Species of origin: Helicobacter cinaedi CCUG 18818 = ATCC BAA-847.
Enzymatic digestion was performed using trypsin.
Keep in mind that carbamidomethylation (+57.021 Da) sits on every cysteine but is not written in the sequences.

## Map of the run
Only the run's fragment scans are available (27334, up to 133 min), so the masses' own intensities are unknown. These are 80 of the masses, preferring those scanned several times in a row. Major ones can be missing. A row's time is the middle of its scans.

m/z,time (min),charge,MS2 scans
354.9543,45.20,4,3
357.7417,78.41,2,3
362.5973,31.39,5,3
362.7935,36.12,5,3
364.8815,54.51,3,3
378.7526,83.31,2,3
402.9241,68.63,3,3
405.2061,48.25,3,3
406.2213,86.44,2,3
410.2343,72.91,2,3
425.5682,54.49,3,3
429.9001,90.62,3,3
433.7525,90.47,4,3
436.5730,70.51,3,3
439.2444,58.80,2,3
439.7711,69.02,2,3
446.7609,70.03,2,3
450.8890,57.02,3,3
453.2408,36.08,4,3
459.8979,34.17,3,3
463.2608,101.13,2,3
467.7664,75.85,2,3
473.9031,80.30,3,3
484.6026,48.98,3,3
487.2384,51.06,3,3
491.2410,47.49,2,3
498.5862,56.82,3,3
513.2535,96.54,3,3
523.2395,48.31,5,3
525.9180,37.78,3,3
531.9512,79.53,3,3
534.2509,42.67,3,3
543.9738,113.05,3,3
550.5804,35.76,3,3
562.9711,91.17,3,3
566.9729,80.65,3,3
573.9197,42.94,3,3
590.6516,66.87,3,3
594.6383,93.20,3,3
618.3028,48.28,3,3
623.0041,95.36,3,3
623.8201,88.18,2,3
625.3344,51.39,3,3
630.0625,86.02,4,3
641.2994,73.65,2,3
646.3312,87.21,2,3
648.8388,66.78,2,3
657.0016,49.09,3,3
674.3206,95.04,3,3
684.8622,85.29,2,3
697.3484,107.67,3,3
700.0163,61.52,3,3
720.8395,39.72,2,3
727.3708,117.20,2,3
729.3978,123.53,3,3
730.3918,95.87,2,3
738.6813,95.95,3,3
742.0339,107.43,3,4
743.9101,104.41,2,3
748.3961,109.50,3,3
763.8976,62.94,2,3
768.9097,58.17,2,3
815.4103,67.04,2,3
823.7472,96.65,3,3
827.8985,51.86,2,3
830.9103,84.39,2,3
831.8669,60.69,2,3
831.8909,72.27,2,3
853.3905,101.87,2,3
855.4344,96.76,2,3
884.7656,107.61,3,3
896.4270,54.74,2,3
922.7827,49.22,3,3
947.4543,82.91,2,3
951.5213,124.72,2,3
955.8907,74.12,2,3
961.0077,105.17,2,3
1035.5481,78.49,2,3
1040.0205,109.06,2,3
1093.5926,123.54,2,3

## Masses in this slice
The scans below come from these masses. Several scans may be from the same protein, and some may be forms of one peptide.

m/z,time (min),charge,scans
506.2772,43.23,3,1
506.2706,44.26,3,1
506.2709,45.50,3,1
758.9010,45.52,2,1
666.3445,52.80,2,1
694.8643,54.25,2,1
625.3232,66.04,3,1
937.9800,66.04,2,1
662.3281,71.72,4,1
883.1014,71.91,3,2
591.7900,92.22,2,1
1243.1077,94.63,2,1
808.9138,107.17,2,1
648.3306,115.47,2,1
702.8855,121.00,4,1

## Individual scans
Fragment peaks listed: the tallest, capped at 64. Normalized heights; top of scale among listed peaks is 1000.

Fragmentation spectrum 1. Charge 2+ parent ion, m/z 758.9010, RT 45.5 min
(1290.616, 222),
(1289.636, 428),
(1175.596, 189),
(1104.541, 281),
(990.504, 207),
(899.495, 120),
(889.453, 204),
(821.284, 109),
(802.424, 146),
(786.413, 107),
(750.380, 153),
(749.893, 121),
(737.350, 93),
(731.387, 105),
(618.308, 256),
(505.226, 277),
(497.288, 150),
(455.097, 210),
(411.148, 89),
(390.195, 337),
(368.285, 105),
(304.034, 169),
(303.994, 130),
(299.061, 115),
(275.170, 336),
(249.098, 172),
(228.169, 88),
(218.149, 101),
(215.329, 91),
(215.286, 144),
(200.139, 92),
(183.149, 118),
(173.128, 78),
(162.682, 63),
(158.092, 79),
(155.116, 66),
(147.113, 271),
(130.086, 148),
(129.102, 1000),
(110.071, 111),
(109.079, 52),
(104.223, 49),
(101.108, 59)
Proposed peptide: KVNANTSAILDN(+0.98)GAK [confident]
Matched peaks: 101.108 = a1, 129.102 = y1-H2O, 130.086 = y1-NH3, 147.113 = y1, 200.139 = y2-H2O, 218.149 = y2, 228.169 = b2, 275.170 = y3, 390.195 = y4, 505.226 = y5, 618.308 = y6, 731.387 = y7, 749.893 = precursor-H2O^2, 750.380 = precursor-NH3^2, 786.413 = b8, 802.424 = y8, 889.453 = y9, 899.495 = b9, 990.504 = y10, 1104.541 = y11, 1175.596 = y12, 1289.636 = y13

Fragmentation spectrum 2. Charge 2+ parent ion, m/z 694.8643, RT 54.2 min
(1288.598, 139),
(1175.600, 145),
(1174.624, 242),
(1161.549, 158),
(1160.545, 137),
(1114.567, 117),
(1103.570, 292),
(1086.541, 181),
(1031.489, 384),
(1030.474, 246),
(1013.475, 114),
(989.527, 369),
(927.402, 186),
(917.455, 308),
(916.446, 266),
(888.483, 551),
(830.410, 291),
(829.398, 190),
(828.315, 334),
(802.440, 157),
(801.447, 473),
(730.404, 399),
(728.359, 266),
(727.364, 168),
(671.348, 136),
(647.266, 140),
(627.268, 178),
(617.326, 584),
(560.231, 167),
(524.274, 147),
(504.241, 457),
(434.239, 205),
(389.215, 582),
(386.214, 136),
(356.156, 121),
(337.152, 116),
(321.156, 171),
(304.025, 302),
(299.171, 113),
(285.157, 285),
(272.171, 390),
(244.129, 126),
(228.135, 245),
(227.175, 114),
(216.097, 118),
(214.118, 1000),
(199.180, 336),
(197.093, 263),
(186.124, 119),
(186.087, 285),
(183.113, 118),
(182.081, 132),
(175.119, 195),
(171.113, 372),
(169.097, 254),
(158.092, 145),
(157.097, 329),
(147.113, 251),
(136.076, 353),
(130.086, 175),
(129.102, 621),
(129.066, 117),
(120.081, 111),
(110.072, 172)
Proposed peptide: VNANTSAILDNGAK as its M+1 isotope [confident]
Matched peaks: 129.102 = y1-H2O, 130.086 = y1-NH3, 147.113 = y1, 186.124 = a2, 197.093 = b2-NH3, 214.118 = b2, 285.157 = b3, 389.215 = y4, 504.241 = y5, 617.326 = y6, 730.404 = y7, 801.447 = y8, 888.483 = y9, 989.527 = y10, 1086.541 = y11-NH3, 1103.570 = y11

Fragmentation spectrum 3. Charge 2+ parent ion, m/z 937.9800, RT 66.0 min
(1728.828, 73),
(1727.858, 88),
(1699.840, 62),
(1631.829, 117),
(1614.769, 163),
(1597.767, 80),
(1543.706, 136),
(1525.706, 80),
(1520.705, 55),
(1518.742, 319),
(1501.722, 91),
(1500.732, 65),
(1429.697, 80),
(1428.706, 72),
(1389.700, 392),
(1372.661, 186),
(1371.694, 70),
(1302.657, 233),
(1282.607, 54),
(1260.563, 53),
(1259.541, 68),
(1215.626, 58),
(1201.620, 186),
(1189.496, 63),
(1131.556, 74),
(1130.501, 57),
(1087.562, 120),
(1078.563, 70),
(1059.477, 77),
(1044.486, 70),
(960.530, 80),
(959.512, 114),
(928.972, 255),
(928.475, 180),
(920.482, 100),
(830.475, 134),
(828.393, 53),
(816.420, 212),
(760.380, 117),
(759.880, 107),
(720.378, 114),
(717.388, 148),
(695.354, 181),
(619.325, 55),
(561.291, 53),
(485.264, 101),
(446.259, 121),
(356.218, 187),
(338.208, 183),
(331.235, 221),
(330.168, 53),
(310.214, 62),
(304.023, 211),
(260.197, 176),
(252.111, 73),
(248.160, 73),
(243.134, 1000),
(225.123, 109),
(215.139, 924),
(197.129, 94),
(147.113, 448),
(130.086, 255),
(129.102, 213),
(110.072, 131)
Proposed peptide: EIIESTNQEIRDDAIK as its M+1 isotope [confident]
Matched peaks: 129.102 = y1-H2O, 130.086 = y1-NH3, 147.113 = y1, 215.139 = a2, 225.123 = b2-H2O, 243.134 = b2, 260.197 = y2, 330.168 = int IES, 331.235 = y3, 338.208 = b3-H2O, 356.218 = b3, 446.259 = y4, 485.264 = b4, 561.291 = y5, 695.354 = y12^2, 717.388 = y6, 759.880 = y13^2, 760.380 = y13^2 iso1, 816.420 = y14^2, 830.475 = y7, 928.475 = precursor-H2O^2, 928.972 = precursor-NH3^2, 959.512 = y8, 1044.486 = b9, 1087.562 = y9, 1201.620 = y10, 1302.657 = y11, 1371.694 = y12-H2O, 1372.661 = y12-NH3, 1389.700 = y12, 1428.706 = b12, 1500.732 = y13-H2O, 1501.722 = y13-NH3, 1518.742 = y13, 1525.706 = b13-H2O, 1543.706 = b13, 1614.769 = b14, 1631.829 = y14, 1727.858 = b15

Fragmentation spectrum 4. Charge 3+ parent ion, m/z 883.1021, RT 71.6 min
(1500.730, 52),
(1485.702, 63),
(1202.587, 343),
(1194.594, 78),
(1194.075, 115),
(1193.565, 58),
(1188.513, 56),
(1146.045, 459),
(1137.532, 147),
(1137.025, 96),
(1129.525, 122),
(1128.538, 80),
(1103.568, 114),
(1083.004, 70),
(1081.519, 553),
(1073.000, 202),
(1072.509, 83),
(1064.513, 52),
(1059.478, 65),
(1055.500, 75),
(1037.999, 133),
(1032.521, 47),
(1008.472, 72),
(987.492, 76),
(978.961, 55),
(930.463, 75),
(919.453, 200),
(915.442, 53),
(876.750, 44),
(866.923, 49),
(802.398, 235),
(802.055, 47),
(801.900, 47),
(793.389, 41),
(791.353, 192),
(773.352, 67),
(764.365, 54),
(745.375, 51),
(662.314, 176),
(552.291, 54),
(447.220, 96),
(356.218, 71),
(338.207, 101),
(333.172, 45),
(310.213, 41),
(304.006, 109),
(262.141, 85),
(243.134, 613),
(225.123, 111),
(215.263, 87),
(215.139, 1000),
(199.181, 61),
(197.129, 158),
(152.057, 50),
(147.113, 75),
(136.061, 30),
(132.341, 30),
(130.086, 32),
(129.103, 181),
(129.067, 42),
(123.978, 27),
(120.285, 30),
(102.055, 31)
Proposed peptide: EIIESTNQEIRDDAIKESQNADK as its M+1 isotope [confident]
Matched peaks: 102.055 = a1, 129.103 = y1-H2O, 130.086 = y1-NH3, 147.113 = y1, 215.139 = a2, 225.123 = b2-H2O, 243.134 = b2, 262.141 = y2, 333.172 = y3, 338.207 = b3-H2O, 356.218 = b3, 447.220 = y4, 552.291 = y10^2, 662.314 = y6, 745.375 = y13^2, 764.365 = y20^3, 773.352 = y7-H2O, 791.353 = y7, 793.389 = y14-NH3^2, 801.900 = y14^2, 802.055 = y21^3, 802.398 = y14^2 iso1, 876.750 = precursor-H2O^3, 915.442 = b8, 919.453 = y8, 930.463 = y16^2, 978.961 = y17-NH3^2, 987.492 = y17^2, 1032.521 = y9, 1037.999 = y18^2, 1072.509 = y19-H2O^2, 1073.000 = y19-NH3^2, 1081.519 = y19^2, 1103.568 = y10, 1137.025 = y20-H2O^2, 1137.532 = y20-NH3^2, 1146.045 = y20^2, 1193.565 = y21-H2O^2, 1194.075 = y21-NH3^2, 1202.587 = y21^2

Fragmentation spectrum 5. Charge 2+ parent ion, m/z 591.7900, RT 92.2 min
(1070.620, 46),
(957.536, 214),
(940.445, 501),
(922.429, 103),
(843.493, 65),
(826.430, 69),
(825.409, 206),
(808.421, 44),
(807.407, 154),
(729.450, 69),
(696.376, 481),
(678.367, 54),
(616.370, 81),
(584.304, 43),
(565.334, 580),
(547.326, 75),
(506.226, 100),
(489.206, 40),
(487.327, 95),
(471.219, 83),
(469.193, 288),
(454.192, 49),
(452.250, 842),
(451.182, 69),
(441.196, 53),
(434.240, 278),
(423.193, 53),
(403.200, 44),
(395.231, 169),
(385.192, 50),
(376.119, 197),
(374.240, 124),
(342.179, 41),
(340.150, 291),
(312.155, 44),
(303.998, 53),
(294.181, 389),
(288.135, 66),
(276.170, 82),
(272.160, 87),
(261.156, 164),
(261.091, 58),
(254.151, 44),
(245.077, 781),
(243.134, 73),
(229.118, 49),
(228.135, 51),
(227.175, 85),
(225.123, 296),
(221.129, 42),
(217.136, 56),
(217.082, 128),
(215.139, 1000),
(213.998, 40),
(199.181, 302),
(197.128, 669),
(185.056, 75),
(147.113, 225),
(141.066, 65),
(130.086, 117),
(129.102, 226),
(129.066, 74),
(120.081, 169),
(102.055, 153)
Proposed peptide: ELDEMIGTFK [confident]
Matched peaks: 102.055 = a1, 120.081 = imm. F, 129.102 = y1-H2O, 130.086 = y1-NH3, 147.113 = y1, 215.139 = a2, 217.082 = int DE-CO, 225.123 = b2-H2O, 229.118 = int LD, 243.134 = b2, 245.077 = int DE, 254.151 = int IGT-H2O, 261.091 = int EM, 272.160 = int IGT, 276.170 = y2-H2O, 294.181 = y2, 340.150 = b3-H2O, 376.119 = int DEM, 395.231 = y3, 403.200 = int MIGT, 434.240 = y4-H2O, 452.250 = y4, 469.193 = b4-H2O, 547.326 = y5-H2O, 565.334 = y5, 678.367 = y6-H2O, 696.376 = y6, 807.407 = y7-H2O, 825.409 = y7, 922.429 = y8-H2O, 940.445 = y8
Likely interfering peptide: ILNNLELIGGK (2+), giving 227.175 = b2, 261.156 = y3, 374.240 = y4, 487.327 = y5, 616.370 = y6, 729.450 = y7, 843.493 = y8, 957.536 = y9, 1070.620 = y10

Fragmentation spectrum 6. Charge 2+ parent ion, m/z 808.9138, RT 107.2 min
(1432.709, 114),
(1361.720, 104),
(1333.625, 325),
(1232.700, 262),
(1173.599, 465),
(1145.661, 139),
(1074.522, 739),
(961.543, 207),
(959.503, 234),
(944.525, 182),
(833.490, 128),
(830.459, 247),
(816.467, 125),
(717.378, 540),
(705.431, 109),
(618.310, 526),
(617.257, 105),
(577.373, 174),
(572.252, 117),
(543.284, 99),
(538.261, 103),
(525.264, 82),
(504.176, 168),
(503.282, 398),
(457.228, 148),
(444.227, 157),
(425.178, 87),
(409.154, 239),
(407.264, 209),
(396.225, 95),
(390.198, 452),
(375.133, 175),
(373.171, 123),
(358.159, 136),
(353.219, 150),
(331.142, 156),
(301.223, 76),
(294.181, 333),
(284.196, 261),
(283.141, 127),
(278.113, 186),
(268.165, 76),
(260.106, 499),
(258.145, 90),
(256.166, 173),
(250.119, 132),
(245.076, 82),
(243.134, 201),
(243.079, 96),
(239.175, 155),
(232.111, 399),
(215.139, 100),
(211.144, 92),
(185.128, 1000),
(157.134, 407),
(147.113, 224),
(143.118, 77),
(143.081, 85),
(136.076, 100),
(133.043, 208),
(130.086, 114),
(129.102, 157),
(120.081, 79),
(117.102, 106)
Proposed peptide: IAVCVDEIVDINEK [confident]
Matched peaks: 129.102 = y1-H2O, 130.086 = y1-NH3, 133.043 = imm. C(cam), 147.113 = y1, 157.134 = a2, 185.128 = b2, 215.139 = int EI-CO, 232.111 = int VC-CO, 243.134 = int EI, 245.076 = int DE, 258.145 = y2-H2O, 260.106 = int VC, 284.196 = b3, 331.142 = int AVC, 358.159 = int DEI, 373.171 = y3-NH3, 375.133 = int CVD, 390.198 = y3, 444.227 = b4, 457.228 = int VDEI, 503.282 = y4, 504.176 = int CVDE, 618.310 = y5, 717.378 = y6, 830.459 = y7, 959.503 = y8, 1074.522 = y9, 1173.599 = y10, 1333.625 = y11, 1432.709 = y12
Likely interfering peptide: AALESALQQQGIIFK (2+), giving 143.081 = b2, 256.166 = b3, 294.181 = y2, 407.264 = y3, 577.373 = y5, 705.431 = y6, 833.490 = y7, 961.543 = y8, 1145.661 = y10, 1232.700 = y11

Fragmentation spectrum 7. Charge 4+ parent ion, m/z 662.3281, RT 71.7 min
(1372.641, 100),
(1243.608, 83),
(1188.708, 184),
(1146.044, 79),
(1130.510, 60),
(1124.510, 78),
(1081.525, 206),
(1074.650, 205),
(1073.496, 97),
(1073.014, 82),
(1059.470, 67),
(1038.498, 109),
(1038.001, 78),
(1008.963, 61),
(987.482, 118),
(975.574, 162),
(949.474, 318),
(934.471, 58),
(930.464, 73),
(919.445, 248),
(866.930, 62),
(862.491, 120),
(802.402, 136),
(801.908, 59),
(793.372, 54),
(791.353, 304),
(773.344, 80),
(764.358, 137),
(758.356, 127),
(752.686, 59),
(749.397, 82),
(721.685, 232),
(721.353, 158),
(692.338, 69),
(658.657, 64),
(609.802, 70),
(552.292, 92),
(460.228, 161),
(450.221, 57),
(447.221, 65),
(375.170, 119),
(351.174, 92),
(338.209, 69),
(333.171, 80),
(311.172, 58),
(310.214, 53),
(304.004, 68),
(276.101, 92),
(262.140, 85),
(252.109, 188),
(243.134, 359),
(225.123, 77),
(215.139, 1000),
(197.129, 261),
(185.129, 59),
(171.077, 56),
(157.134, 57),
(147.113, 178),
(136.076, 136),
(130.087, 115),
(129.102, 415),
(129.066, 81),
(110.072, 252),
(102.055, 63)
Proposed peptide: EIIESTNQEIRDDAIKESQNADK [confident]
Matched peaks: 102.055 = a1, 129.102 = y1-H2O, 130.087 = y1-NH3, 147.113 = y1, 157.134 = int AI-CO, 185.129 = int AI, 215.139 = a2, 225.123 = b2-H2O, 243.134 = b2, 262.140 = y2, 338.209 = b3-H2O, 447.221 = y4, 460.228 = y8^2, 552.292 = y10^2, 609.802 = y11^2, 658.657 = y17^3, 692.338 = y18^3, 721.353 = y19^3, 721.685 = y19^3 iso1, 764.358 = y20^3, 773.344 = y7-H2O, 791.353 = y7, 801.908 = y14^2, 919.445 = y8, 930.464 = y16^2, 987.482 = y17^2, 1038.001 = y18^2, 1038.498 = y18^2 iso1, 1073.014 = y19-NH3^2, 1081.525 = y19^2, 1146.044 = y20^2

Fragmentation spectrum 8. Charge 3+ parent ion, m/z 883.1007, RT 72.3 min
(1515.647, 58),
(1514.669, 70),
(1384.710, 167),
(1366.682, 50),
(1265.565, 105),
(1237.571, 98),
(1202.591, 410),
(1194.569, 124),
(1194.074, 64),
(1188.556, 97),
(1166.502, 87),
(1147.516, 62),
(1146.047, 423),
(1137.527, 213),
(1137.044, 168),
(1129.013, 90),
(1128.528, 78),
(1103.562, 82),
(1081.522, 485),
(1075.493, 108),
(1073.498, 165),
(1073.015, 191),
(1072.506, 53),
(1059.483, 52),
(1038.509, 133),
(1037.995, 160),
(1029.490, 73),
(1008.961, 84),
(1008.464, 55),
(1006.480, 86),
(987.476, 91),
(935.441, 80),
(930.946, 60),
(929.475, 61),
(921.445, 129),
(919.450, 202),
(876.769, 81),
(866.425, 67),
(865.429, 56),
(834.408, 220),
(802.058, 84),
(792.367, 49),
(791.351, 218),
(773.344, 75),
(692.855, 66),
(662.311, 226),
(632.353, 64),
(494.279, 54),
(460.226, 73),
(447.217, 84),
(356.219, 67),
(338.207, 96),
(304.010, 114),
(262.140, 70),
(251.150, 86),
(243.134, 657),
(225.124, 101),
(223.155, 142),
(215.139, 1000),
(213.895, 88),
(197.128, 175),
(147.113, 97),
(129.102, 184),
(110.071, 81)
Proposed peptide: EIIESTNQEIRDDAIKESQNADK as its M+1 isotope [confident]
Matched peaks: 129.102 = y1-H2O, 147.113 = y1, 215.139 = a2, 225.124 = b2-H2O, 243.134 = b2, 262.140 = y2, 338.207 = b3-H2O, 356.219 = b3, 447.217 = y4, 460.226 = y8^2, 662.311 = y6, 773.344 = y7-H2O, 791.351 = y7, 802.058 = y21^3, 866.425 = y15^2, 876.769 = precursor-H2O^3, 919.450 = y8, 921.445 = y16-H2O^2, 987.476 = y17^2, 1029.490 = y18-NH3^2, 1037.995 = y18^2, 1072.506 = y19-H2O^2, 1073.015 = y19-NH3^2, 1081.522 = y19^2, 1103.562 = y10, 1137.044 = y20-H2O^2, 1137.527 = y20-NH3^2, 1146.047 = y20^2, 1194.074 = y21-NH3^2, 1194.569 = y21-NH3^2 iso1, 1202.591 = y21^2

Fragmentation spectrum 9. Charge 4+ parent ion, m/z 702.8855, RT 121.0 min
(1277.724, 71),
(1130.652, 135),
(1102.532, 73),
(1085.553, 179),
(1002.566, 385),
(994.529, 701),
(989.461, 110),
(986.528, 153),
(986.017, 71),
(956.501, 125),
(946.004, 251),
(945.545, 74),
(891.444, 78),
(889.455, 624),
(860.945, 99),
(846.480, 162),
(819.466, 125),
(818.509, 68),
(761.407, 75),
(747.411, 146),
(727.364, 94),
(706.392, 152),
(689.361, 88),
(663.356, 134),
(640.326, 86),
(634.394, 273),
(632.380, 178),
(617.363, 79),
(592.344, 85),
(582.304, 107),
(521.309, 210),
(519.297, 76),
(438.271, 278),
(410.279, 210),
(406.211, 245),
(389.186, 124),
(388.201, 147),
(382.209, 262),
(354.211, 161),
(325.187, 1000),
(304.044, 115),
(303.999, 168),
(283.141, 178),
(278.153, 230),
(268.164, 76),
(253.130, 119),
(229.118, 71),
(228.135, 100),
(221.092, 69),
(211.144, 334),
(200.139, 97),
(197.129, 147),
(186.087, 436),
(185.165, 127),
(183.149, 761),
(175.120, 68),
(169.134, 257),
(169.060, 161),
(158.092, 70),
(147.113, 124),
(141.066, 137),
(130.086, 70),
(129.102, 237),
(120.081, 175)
Proposed peptide: not identified

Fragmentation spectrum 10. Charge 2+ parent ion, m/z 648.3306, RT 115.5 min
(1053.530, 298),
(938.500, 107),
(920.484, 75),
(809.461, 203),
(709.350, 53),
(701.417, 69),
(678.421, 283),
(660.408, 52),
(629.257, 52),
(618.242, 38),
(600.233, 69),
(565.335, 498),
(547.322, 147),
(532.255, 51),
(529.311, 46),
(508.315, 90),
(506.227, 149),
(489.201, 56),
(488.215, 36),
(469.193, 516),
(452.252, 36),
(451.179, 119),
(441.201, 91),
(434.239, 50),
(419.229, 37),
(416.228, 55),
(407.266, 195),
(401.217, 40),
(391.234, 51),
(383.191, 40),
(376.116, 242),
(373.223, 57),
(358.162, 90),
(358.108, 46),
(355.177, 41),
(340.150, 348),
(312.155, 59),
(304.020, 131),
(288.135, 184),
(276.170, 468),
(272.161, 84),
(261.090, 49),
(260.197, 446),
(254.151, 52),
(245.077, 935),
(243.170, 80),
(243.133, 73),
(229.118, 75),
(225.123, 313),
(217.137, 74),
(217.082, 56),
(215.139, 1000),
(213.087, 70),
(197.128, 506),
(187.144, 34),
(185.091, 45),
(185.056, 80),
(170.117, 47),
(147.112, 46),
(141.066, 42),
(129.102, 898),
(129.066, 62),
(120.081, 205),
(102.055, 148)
Against scan 5, the neutral mass is about 113.08 Da heavier. The peaks in common include scan 5's b2. Moved by the same mass: scan 5's y1 to 260.197 (y2 here), y2 to 407.266 (y3 here), y3 to 508.315 (y4 here), y4 to 565.335 (y5 here), y5 to 678.421 (y6 here).
Proposed peptide: ELDEMIGTFKI [confident]
Matched peaks: 102.055 = a1, 120.081 = imm. F, 215.139 = a2, 217.082 = int DE-CO, 225.123 = b2-H2O, 229.118 = int LD, 243.133 = b2, 243.170 = y2-NH3, 245.077 = int DE, 254.151 = int IGT-H2O, 260.197 = y2, 261.090 = int EM, 272.161 = int IGT, 276.170 = int FK, 340.150 = b3-H2O, 358.108 = int DEM-H2O, 358.162 = b3, 376.116 = int DEM, 407.266 = y3, 419.229 = int IGTF, 434.239 = int GTFK, 469.193 = b4-H2O, 489.201 = int LDEM, 508.315 = y4, 547.322 = y5-H2O, 565.335 = y5, 600.233 = b5-H2O, 618.242 = b5, 660.408 = y6-H2O, 678.421 = y6, 809.461 = y7, 920.484 = y8-H2O, 938.500 = y8, 1053.530 = y9

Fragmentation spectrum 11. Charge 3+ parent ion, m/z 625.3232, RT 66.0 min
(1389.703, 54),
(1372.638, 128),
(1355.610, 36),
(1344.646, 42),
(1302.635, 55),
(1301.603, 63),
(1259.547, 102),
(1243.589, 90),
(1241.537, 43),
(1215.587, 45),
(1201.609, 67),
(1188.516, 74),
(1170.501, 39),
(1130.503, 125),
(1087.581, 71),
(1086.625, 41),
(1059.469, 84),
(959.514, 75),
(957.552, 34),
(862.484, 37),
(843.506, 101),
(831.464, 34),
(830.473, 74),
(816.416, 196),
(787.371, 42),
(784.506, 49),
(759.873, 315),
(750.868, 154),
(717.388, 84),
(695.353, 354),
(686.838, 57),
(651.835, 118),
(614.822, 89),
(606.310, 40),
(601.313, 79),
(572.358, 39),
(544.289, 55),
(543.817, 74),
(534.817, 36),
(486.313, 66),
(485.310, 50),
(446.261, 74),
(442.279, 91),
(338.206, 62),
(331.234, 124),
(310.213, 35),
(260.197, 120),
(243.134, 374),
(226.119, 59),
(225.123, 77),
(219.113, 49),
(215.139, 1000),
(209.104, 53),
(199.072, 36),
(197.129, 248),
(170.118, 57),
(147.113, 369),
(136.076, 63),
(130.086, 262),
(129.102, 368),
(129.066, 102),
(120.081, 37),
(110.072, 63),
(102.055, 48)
Relative to scan 7, the neutral mass is about 772.34 Da lighter. The peaks in common include that scan's b2 and y1. Shifted by that mass, divided by the ion's charge: that scan's y16^2 to 544.289 (y9^2 here), y17^2 to 601.313 (y10^2 here), y18^2 to 651.835 (y11^2 here), y19^2 to 695.353 (y12^2 here), y20^2 to 759.873 (y13^2 here).
Proposed peptide: EIIESTNQEIRDDAIK [confident]
Matched peaks: 102.055 = a1, 129.102 = y1-H2O, 130.086 = y1-NH3, 147.113 = y1, 215.139 = a2, 225.123 = b2-H2O, 243.134 = b2, 260.197 = y2, 331.234 = y3, 338.206 = b3-H2O, 446.261 = y4, 544.289 = y9^2, 601.313 = y10^2, 651.835 = y11^2, 686.838 = y12-NH3^2, 695.353 = y12^2, 717.388 = y6, 750.868 = y13-H2O^2, 759.873 = y13^2, 816.416 = y14^2, 830.473 = y7, 959.514 = y8, 1087.581 = y9, 1201.609 = y10, 1389.703 = y12

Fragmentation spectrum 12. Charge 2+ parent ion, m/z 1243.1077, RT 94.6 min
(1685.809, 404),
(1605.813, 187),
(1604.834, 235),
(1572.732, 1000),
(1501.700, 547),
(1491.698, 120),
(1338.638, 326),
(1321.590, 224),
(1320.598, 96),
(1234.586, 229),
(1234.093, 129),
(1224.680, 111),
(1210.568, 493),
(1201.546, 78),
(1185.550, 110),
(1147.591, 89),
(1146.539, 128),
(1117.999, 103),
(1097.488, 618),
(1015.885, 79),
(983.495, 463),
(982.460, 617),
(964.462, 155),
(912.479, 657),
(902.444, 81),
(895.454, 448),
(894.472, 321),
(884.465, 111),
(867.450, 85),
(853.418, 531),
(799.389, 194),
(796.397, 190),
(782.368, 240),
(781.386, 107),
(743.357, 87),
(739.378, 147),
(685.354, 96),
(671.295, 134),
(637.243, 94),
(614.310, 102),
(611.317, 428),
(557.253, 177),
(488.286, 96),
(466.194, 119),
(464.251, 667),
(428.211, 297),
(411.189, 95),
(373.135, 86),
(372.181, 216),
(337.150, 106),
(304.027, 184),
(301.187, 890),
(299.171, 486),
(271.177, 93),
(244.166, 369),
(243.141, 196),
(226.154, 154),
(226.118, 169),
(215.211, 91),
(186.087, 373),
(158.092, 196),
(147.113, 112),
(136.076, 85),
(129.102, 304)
Proposed peptide: no reliable match
Part of the spectrum fits: NALEENKIAYQIDEGGGAFYGPK (2+), giving 147.113 = y1, 186.087 = b2, 244.166 = y2, 299.171 = b3, 301.187 = y3, 428.211 = b4, 464.251 = y4, 557.253 = b5, 611.317 = y5, 671.295 = b6, 739.378 = y7, 796.397 = y8, 799.389 = b7, 853.418 = y9, 912.479 = b8, 982.460 = y10, 1097.488 = y11, 1210.568 = y12, 1338.638 = y13, 1501.700 = y14, 1572.732 = y15, 1685.809 = y16

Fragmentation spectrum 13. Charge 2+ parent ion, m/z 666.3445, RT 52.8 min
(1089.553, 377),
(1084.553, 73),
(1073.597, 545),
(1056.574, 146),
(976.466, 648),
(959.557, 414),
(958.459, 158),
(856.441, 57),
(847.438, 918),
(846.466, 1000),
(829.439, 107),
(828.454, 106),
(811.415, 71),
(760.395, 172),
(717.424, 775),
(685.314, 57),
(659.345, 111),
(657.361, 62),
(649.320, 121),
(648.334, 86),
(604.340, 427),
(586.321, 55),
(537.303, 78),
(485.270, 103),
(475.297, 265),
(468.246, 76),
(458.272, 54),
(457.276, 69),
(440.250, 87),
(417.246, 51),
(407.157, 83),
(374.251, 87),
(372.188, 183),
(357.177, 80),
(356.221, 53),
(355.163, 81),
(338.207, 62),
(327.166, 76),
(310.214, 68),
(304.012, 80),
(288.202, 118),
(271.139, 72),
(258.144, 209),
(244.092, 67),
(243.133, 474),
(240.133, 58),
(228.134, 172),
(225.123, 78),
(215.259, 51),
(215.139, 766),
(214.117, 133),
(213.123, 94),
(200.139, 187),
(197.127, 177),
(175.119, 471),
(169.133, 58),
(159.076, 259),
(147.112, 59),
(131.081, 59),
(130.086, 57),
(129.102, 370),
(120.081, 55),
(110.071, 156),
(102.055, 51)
Against scan 11, the neutral mass is about 542.27 Da lighter. Shared peaks include scan 11's b2. Moved by the same mass: that scan's y6 to 175.119 (y1 here), y7 to 288.202 (y2 here), y8 to 417.246 (y3 here), y10 to 659.345 (y5 here), y12 to 847.438 (y7 here).
Proposed peptide: EIIESTNQEIR [confident]
Matched peaks: 102.055 = a1, 175.119 = y1, 215.139 = a2, 225.123 = b2-H2O, 243.133 = b2, 288.202 = y2, 338.207 = b3-H2O, 356.221 = b3, 372.188 = y6-NH3^2, 417.246 = y3, 659.345 = y5, 760.395 = y6, 847.438 = y7, 958.459 = y8-H2O, 976.466 = y8, 1089.553 = y9
Likely interfering peptide: TGVNLEIETAKR (2+), giving 159.076 = b2, 258.144 = b3, 374.251 = y3, 475.297 = y4, 485.270 = b5, 604.340 = y5, 717.424 = y6, 846.466 = y7, 856.441 = b8, 959.557 = y8, 1073.597 = y9

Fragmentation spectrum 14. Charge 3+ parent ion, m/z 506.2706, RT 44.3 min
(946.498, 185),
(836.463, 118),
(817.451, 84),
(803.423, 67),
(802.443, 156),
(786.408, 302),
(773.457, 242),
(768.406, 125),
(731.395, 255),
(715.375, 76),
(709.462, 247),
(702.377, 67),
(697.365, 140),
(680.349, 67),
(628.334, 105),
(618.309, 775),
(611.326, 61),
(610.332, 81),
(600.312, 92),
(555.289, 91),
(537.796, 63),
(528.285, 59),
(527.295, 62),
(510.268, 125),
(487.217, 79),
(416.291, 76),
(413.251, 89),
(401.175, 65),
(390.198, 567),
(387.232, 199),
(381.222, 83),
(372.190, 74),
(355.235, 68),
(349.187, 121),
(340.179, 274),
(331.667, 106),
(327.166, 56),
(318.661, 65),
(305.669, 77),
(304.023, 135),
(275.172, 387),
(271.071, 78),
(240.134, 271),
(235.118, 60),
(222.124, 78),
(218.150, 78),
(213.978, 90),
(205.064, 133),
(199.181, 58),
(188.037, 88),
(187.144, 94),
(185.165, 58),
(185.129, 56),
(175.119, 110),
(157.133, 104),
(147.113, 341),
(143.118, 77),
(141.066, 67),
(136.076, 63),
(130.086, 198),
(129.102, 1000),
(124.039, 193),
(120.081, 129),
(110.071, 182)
Same neutral mass as scan 1, in a different charge state. Recurring here: that scan's b8, y1, y2, y3, y4, y6 and y7.
Proposed peptide: KVNANTSAILDN(+0.98)GAK [confident]
Matched peaks: 129.102 = y1-H2O, 130.086 = y1-NH3, 147.113 = y1, 157.133 = int AI-CO, 185.129 = int AI, 218.150 = y2, 275.172 = y3, 305.669 = b6-H2O^2, 349.187 = b7-H2O^2, 372.190 = y4-H2O, 390.198 = y4, 401.175 = int NANT, 413.251 = b4, 487.217 = y5-H2O, 510.268 = b5-NH3, 527.295 = b5, 610.332 = b6-H2O, 618.309 = y6, 628.334 = b6, 697.365 = b7-H2O, 715.375 = b7, 731.395 = y7, 768.406 = b8-H2O, 786.408 = b8

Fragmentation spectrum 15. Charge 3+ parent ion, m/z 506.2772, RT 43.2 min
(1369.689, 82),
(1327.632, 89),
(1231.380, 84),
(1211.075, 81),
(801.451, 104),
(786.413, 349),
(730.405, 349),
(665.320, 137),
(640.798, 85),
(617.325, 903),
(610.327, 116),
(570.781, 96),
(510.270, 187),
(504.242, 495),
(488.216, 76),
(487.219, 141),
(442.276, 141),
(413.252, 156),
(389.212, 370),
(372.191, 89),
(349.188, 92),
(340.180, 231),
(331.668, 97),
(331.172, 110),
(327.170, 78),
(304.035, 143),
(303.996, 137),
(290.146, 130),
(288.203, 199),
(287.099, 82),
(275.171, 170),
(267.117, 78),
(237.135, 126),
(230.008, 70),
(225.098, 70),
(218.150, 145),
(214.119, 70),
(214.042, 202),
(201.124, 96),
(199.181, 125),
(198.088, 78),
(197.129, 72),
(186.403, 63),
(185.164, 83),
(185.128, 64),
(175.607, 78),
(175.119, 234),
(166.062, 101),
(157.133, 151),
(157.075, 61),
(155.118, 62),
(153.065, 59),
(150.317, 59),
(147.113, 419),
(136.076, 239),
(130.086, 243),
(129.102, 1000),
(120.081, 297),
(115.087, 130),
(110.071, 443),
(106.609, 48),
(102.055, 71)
Proposed peptide: KVNANTSAILDNGAK as its M+1 isotope [confident]
Matched peaks: 129.102 = y1-H2O, 130.086 = y1-NH3, 147.113 = y1, 157.133 = int AI-CO, 185.128 = int AI, 201.124 = y2-NH3, 214.119 = int VN, 218.150 = y2, 275.171 = y3, 287.099 = int DNG, 349.188 = b7-H2O^2, 372.191 = y4-NH3, 389.212 = y4, 413.252 = b4, 487.219 = y5-NH3, 504.242 = y5, 510.270 = b5-NH3, 610.327 = b6-H2O, 617.325 = y6, 730.405 = y7, 786.413 = b8, 801.451 = y8, 1369.689 = b14

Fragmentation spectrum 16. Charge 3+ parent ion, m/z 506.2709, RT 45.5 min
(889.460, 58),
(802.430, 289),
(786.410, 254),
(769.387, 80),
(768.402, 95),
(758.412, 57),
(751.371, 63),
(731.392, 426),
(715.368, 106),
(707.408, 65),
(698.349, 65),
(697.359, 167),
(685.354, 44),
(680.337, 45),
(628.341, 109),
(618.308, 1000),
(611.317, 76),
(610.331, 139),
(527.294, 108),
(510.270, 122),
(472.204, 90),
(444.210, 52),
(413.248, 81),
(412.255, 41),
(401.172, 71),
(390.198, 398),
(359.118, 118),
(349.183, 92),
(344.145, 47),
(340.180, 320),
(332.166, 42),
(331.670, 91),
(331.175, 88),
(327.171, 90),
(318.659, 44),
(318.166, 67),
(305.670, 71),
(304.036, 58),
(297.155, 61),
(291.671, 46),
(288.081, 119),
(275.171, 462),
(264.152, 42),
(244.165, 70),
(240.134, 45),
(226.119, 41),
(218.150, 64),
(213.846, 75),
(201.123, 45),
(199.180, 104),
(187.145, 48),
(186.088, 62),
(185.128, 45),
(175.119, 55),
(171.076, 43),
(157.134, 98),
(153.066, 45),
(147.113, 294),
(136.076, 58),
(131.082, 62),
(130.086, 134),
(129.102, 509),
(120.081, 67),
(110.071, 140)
Same precursor as scan 14. The peaks in common include that scan's b7, b8, y1, y2, y3, y4, y6 and y7.
Proposed peptide: KVNANTSAILDN(+0.98)GAK [confident]
Matched peaks: 129.102 = y1-H2O, 130.086 = y1-NH3, 147.113 = y1, 157.134 = int AI-CO, 185.128 = int AI, 186.088 = int NA, 201.123 = y2-NH3, 218.150 = y2, 264.152 = b5^2, 275.171 = y3, 288.081 = int DN(+0.98)G, 305.670 = b6-H2O^2, 344.145 = int LDN(+0.98), 349.183 = b7-H2O^2, 359.118 = int DN(+0.98)GA, 390.198 = y4, 413.248 = b4, 510.270 = b5-NH3, 527.294 = b5, 610.331 = b6-H2O, 611.317 = b6-NH3, 618.308 = y6, 628.341 = b6, 697.359 = b7-H2O, 698.349 = b7-NH3, 715.368 = b7, 731.392 = y7, 758.412 = a8, 768.402 = b8-H2O, 769.387 = b8-NH3, 786.410 = b8, 802.430 = y8, 889.460 = y9

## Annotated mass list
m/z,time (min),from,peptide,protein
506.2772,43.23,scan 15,KVNANTSAILDNGAK as its M+1 isotope,Methyl-accepting chemotaxis protein (A0AAI8MPP3)
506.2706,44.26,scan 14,KVNANTSAILDN(+0.98)GAK,Methyl-accepting chemotaxis protein (A0AAI8MPP3)
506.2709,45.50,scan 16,KVNANTSAILDN(+0.98)GAK,Methyl-accepting chemotaxis protein (A0AAI8MPP3)
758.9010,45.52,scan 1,KVNANTSAILDN(+0.98)GAK,Methyl-accepting chemotaxis protein (A0AAI8MPP3)
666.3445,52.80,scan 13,EIIESTNQEIR,Methyl-accepting chemotaxis protein (A0AAI8MPP3)
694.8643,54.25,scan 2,VNANTSAILDNGAK as its M+1 isotope,Methyl-accepting chemotaxis protein (A0AAI8MPP3)
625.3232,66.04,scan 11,EIIESTNQEIRDDAIK,Methyl-accepting chemotaxis protein (A0AAI8MPP3)
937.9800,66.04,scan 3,EIIESTNQEIRDDAIK as its M+1 isotope,Methyl-accepting chemotaxis protein (A0AAI8MPP3)
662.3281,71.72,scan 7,EIIESTNQEIRDDAIKESQNADK,Methyl-accepting chemotaxis protein (A0AAI8MPP3)
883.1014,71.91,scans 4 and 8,EIIESTNQEIRDDAIKESQNADK as its M+1 isotope,Methyl-accepting chemotaxis protein (A0AAI8MPP3)
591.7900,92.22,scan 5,ELDEMIGTFK,Methyl-accepting chemotaxis protein (A0AAI8MPP3)
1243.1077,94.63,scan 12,not assigned,-
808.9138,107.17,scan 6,IAVCVDEIVDINEK,Methyl-accepting chemotaxis protein (A0AAI8MPP3)
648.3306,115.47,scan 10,ELDEMIGTFKI,Methyl-accepting chemotaxis protein (A0AAI8MPP3)
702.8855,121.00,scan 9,not assigned,-

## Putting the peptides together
- Scans 1, 2, 3, 4, 5, 6, 7, 8, 10, 11, 13, 14, 15 and 16: 8 peptides of Methyl-accepting chemotaxis protein (HCBAA847_2185, A0AAI8MPP3). These scans cover residues 465-487, 616-644 and 658-668 of its 668 residues.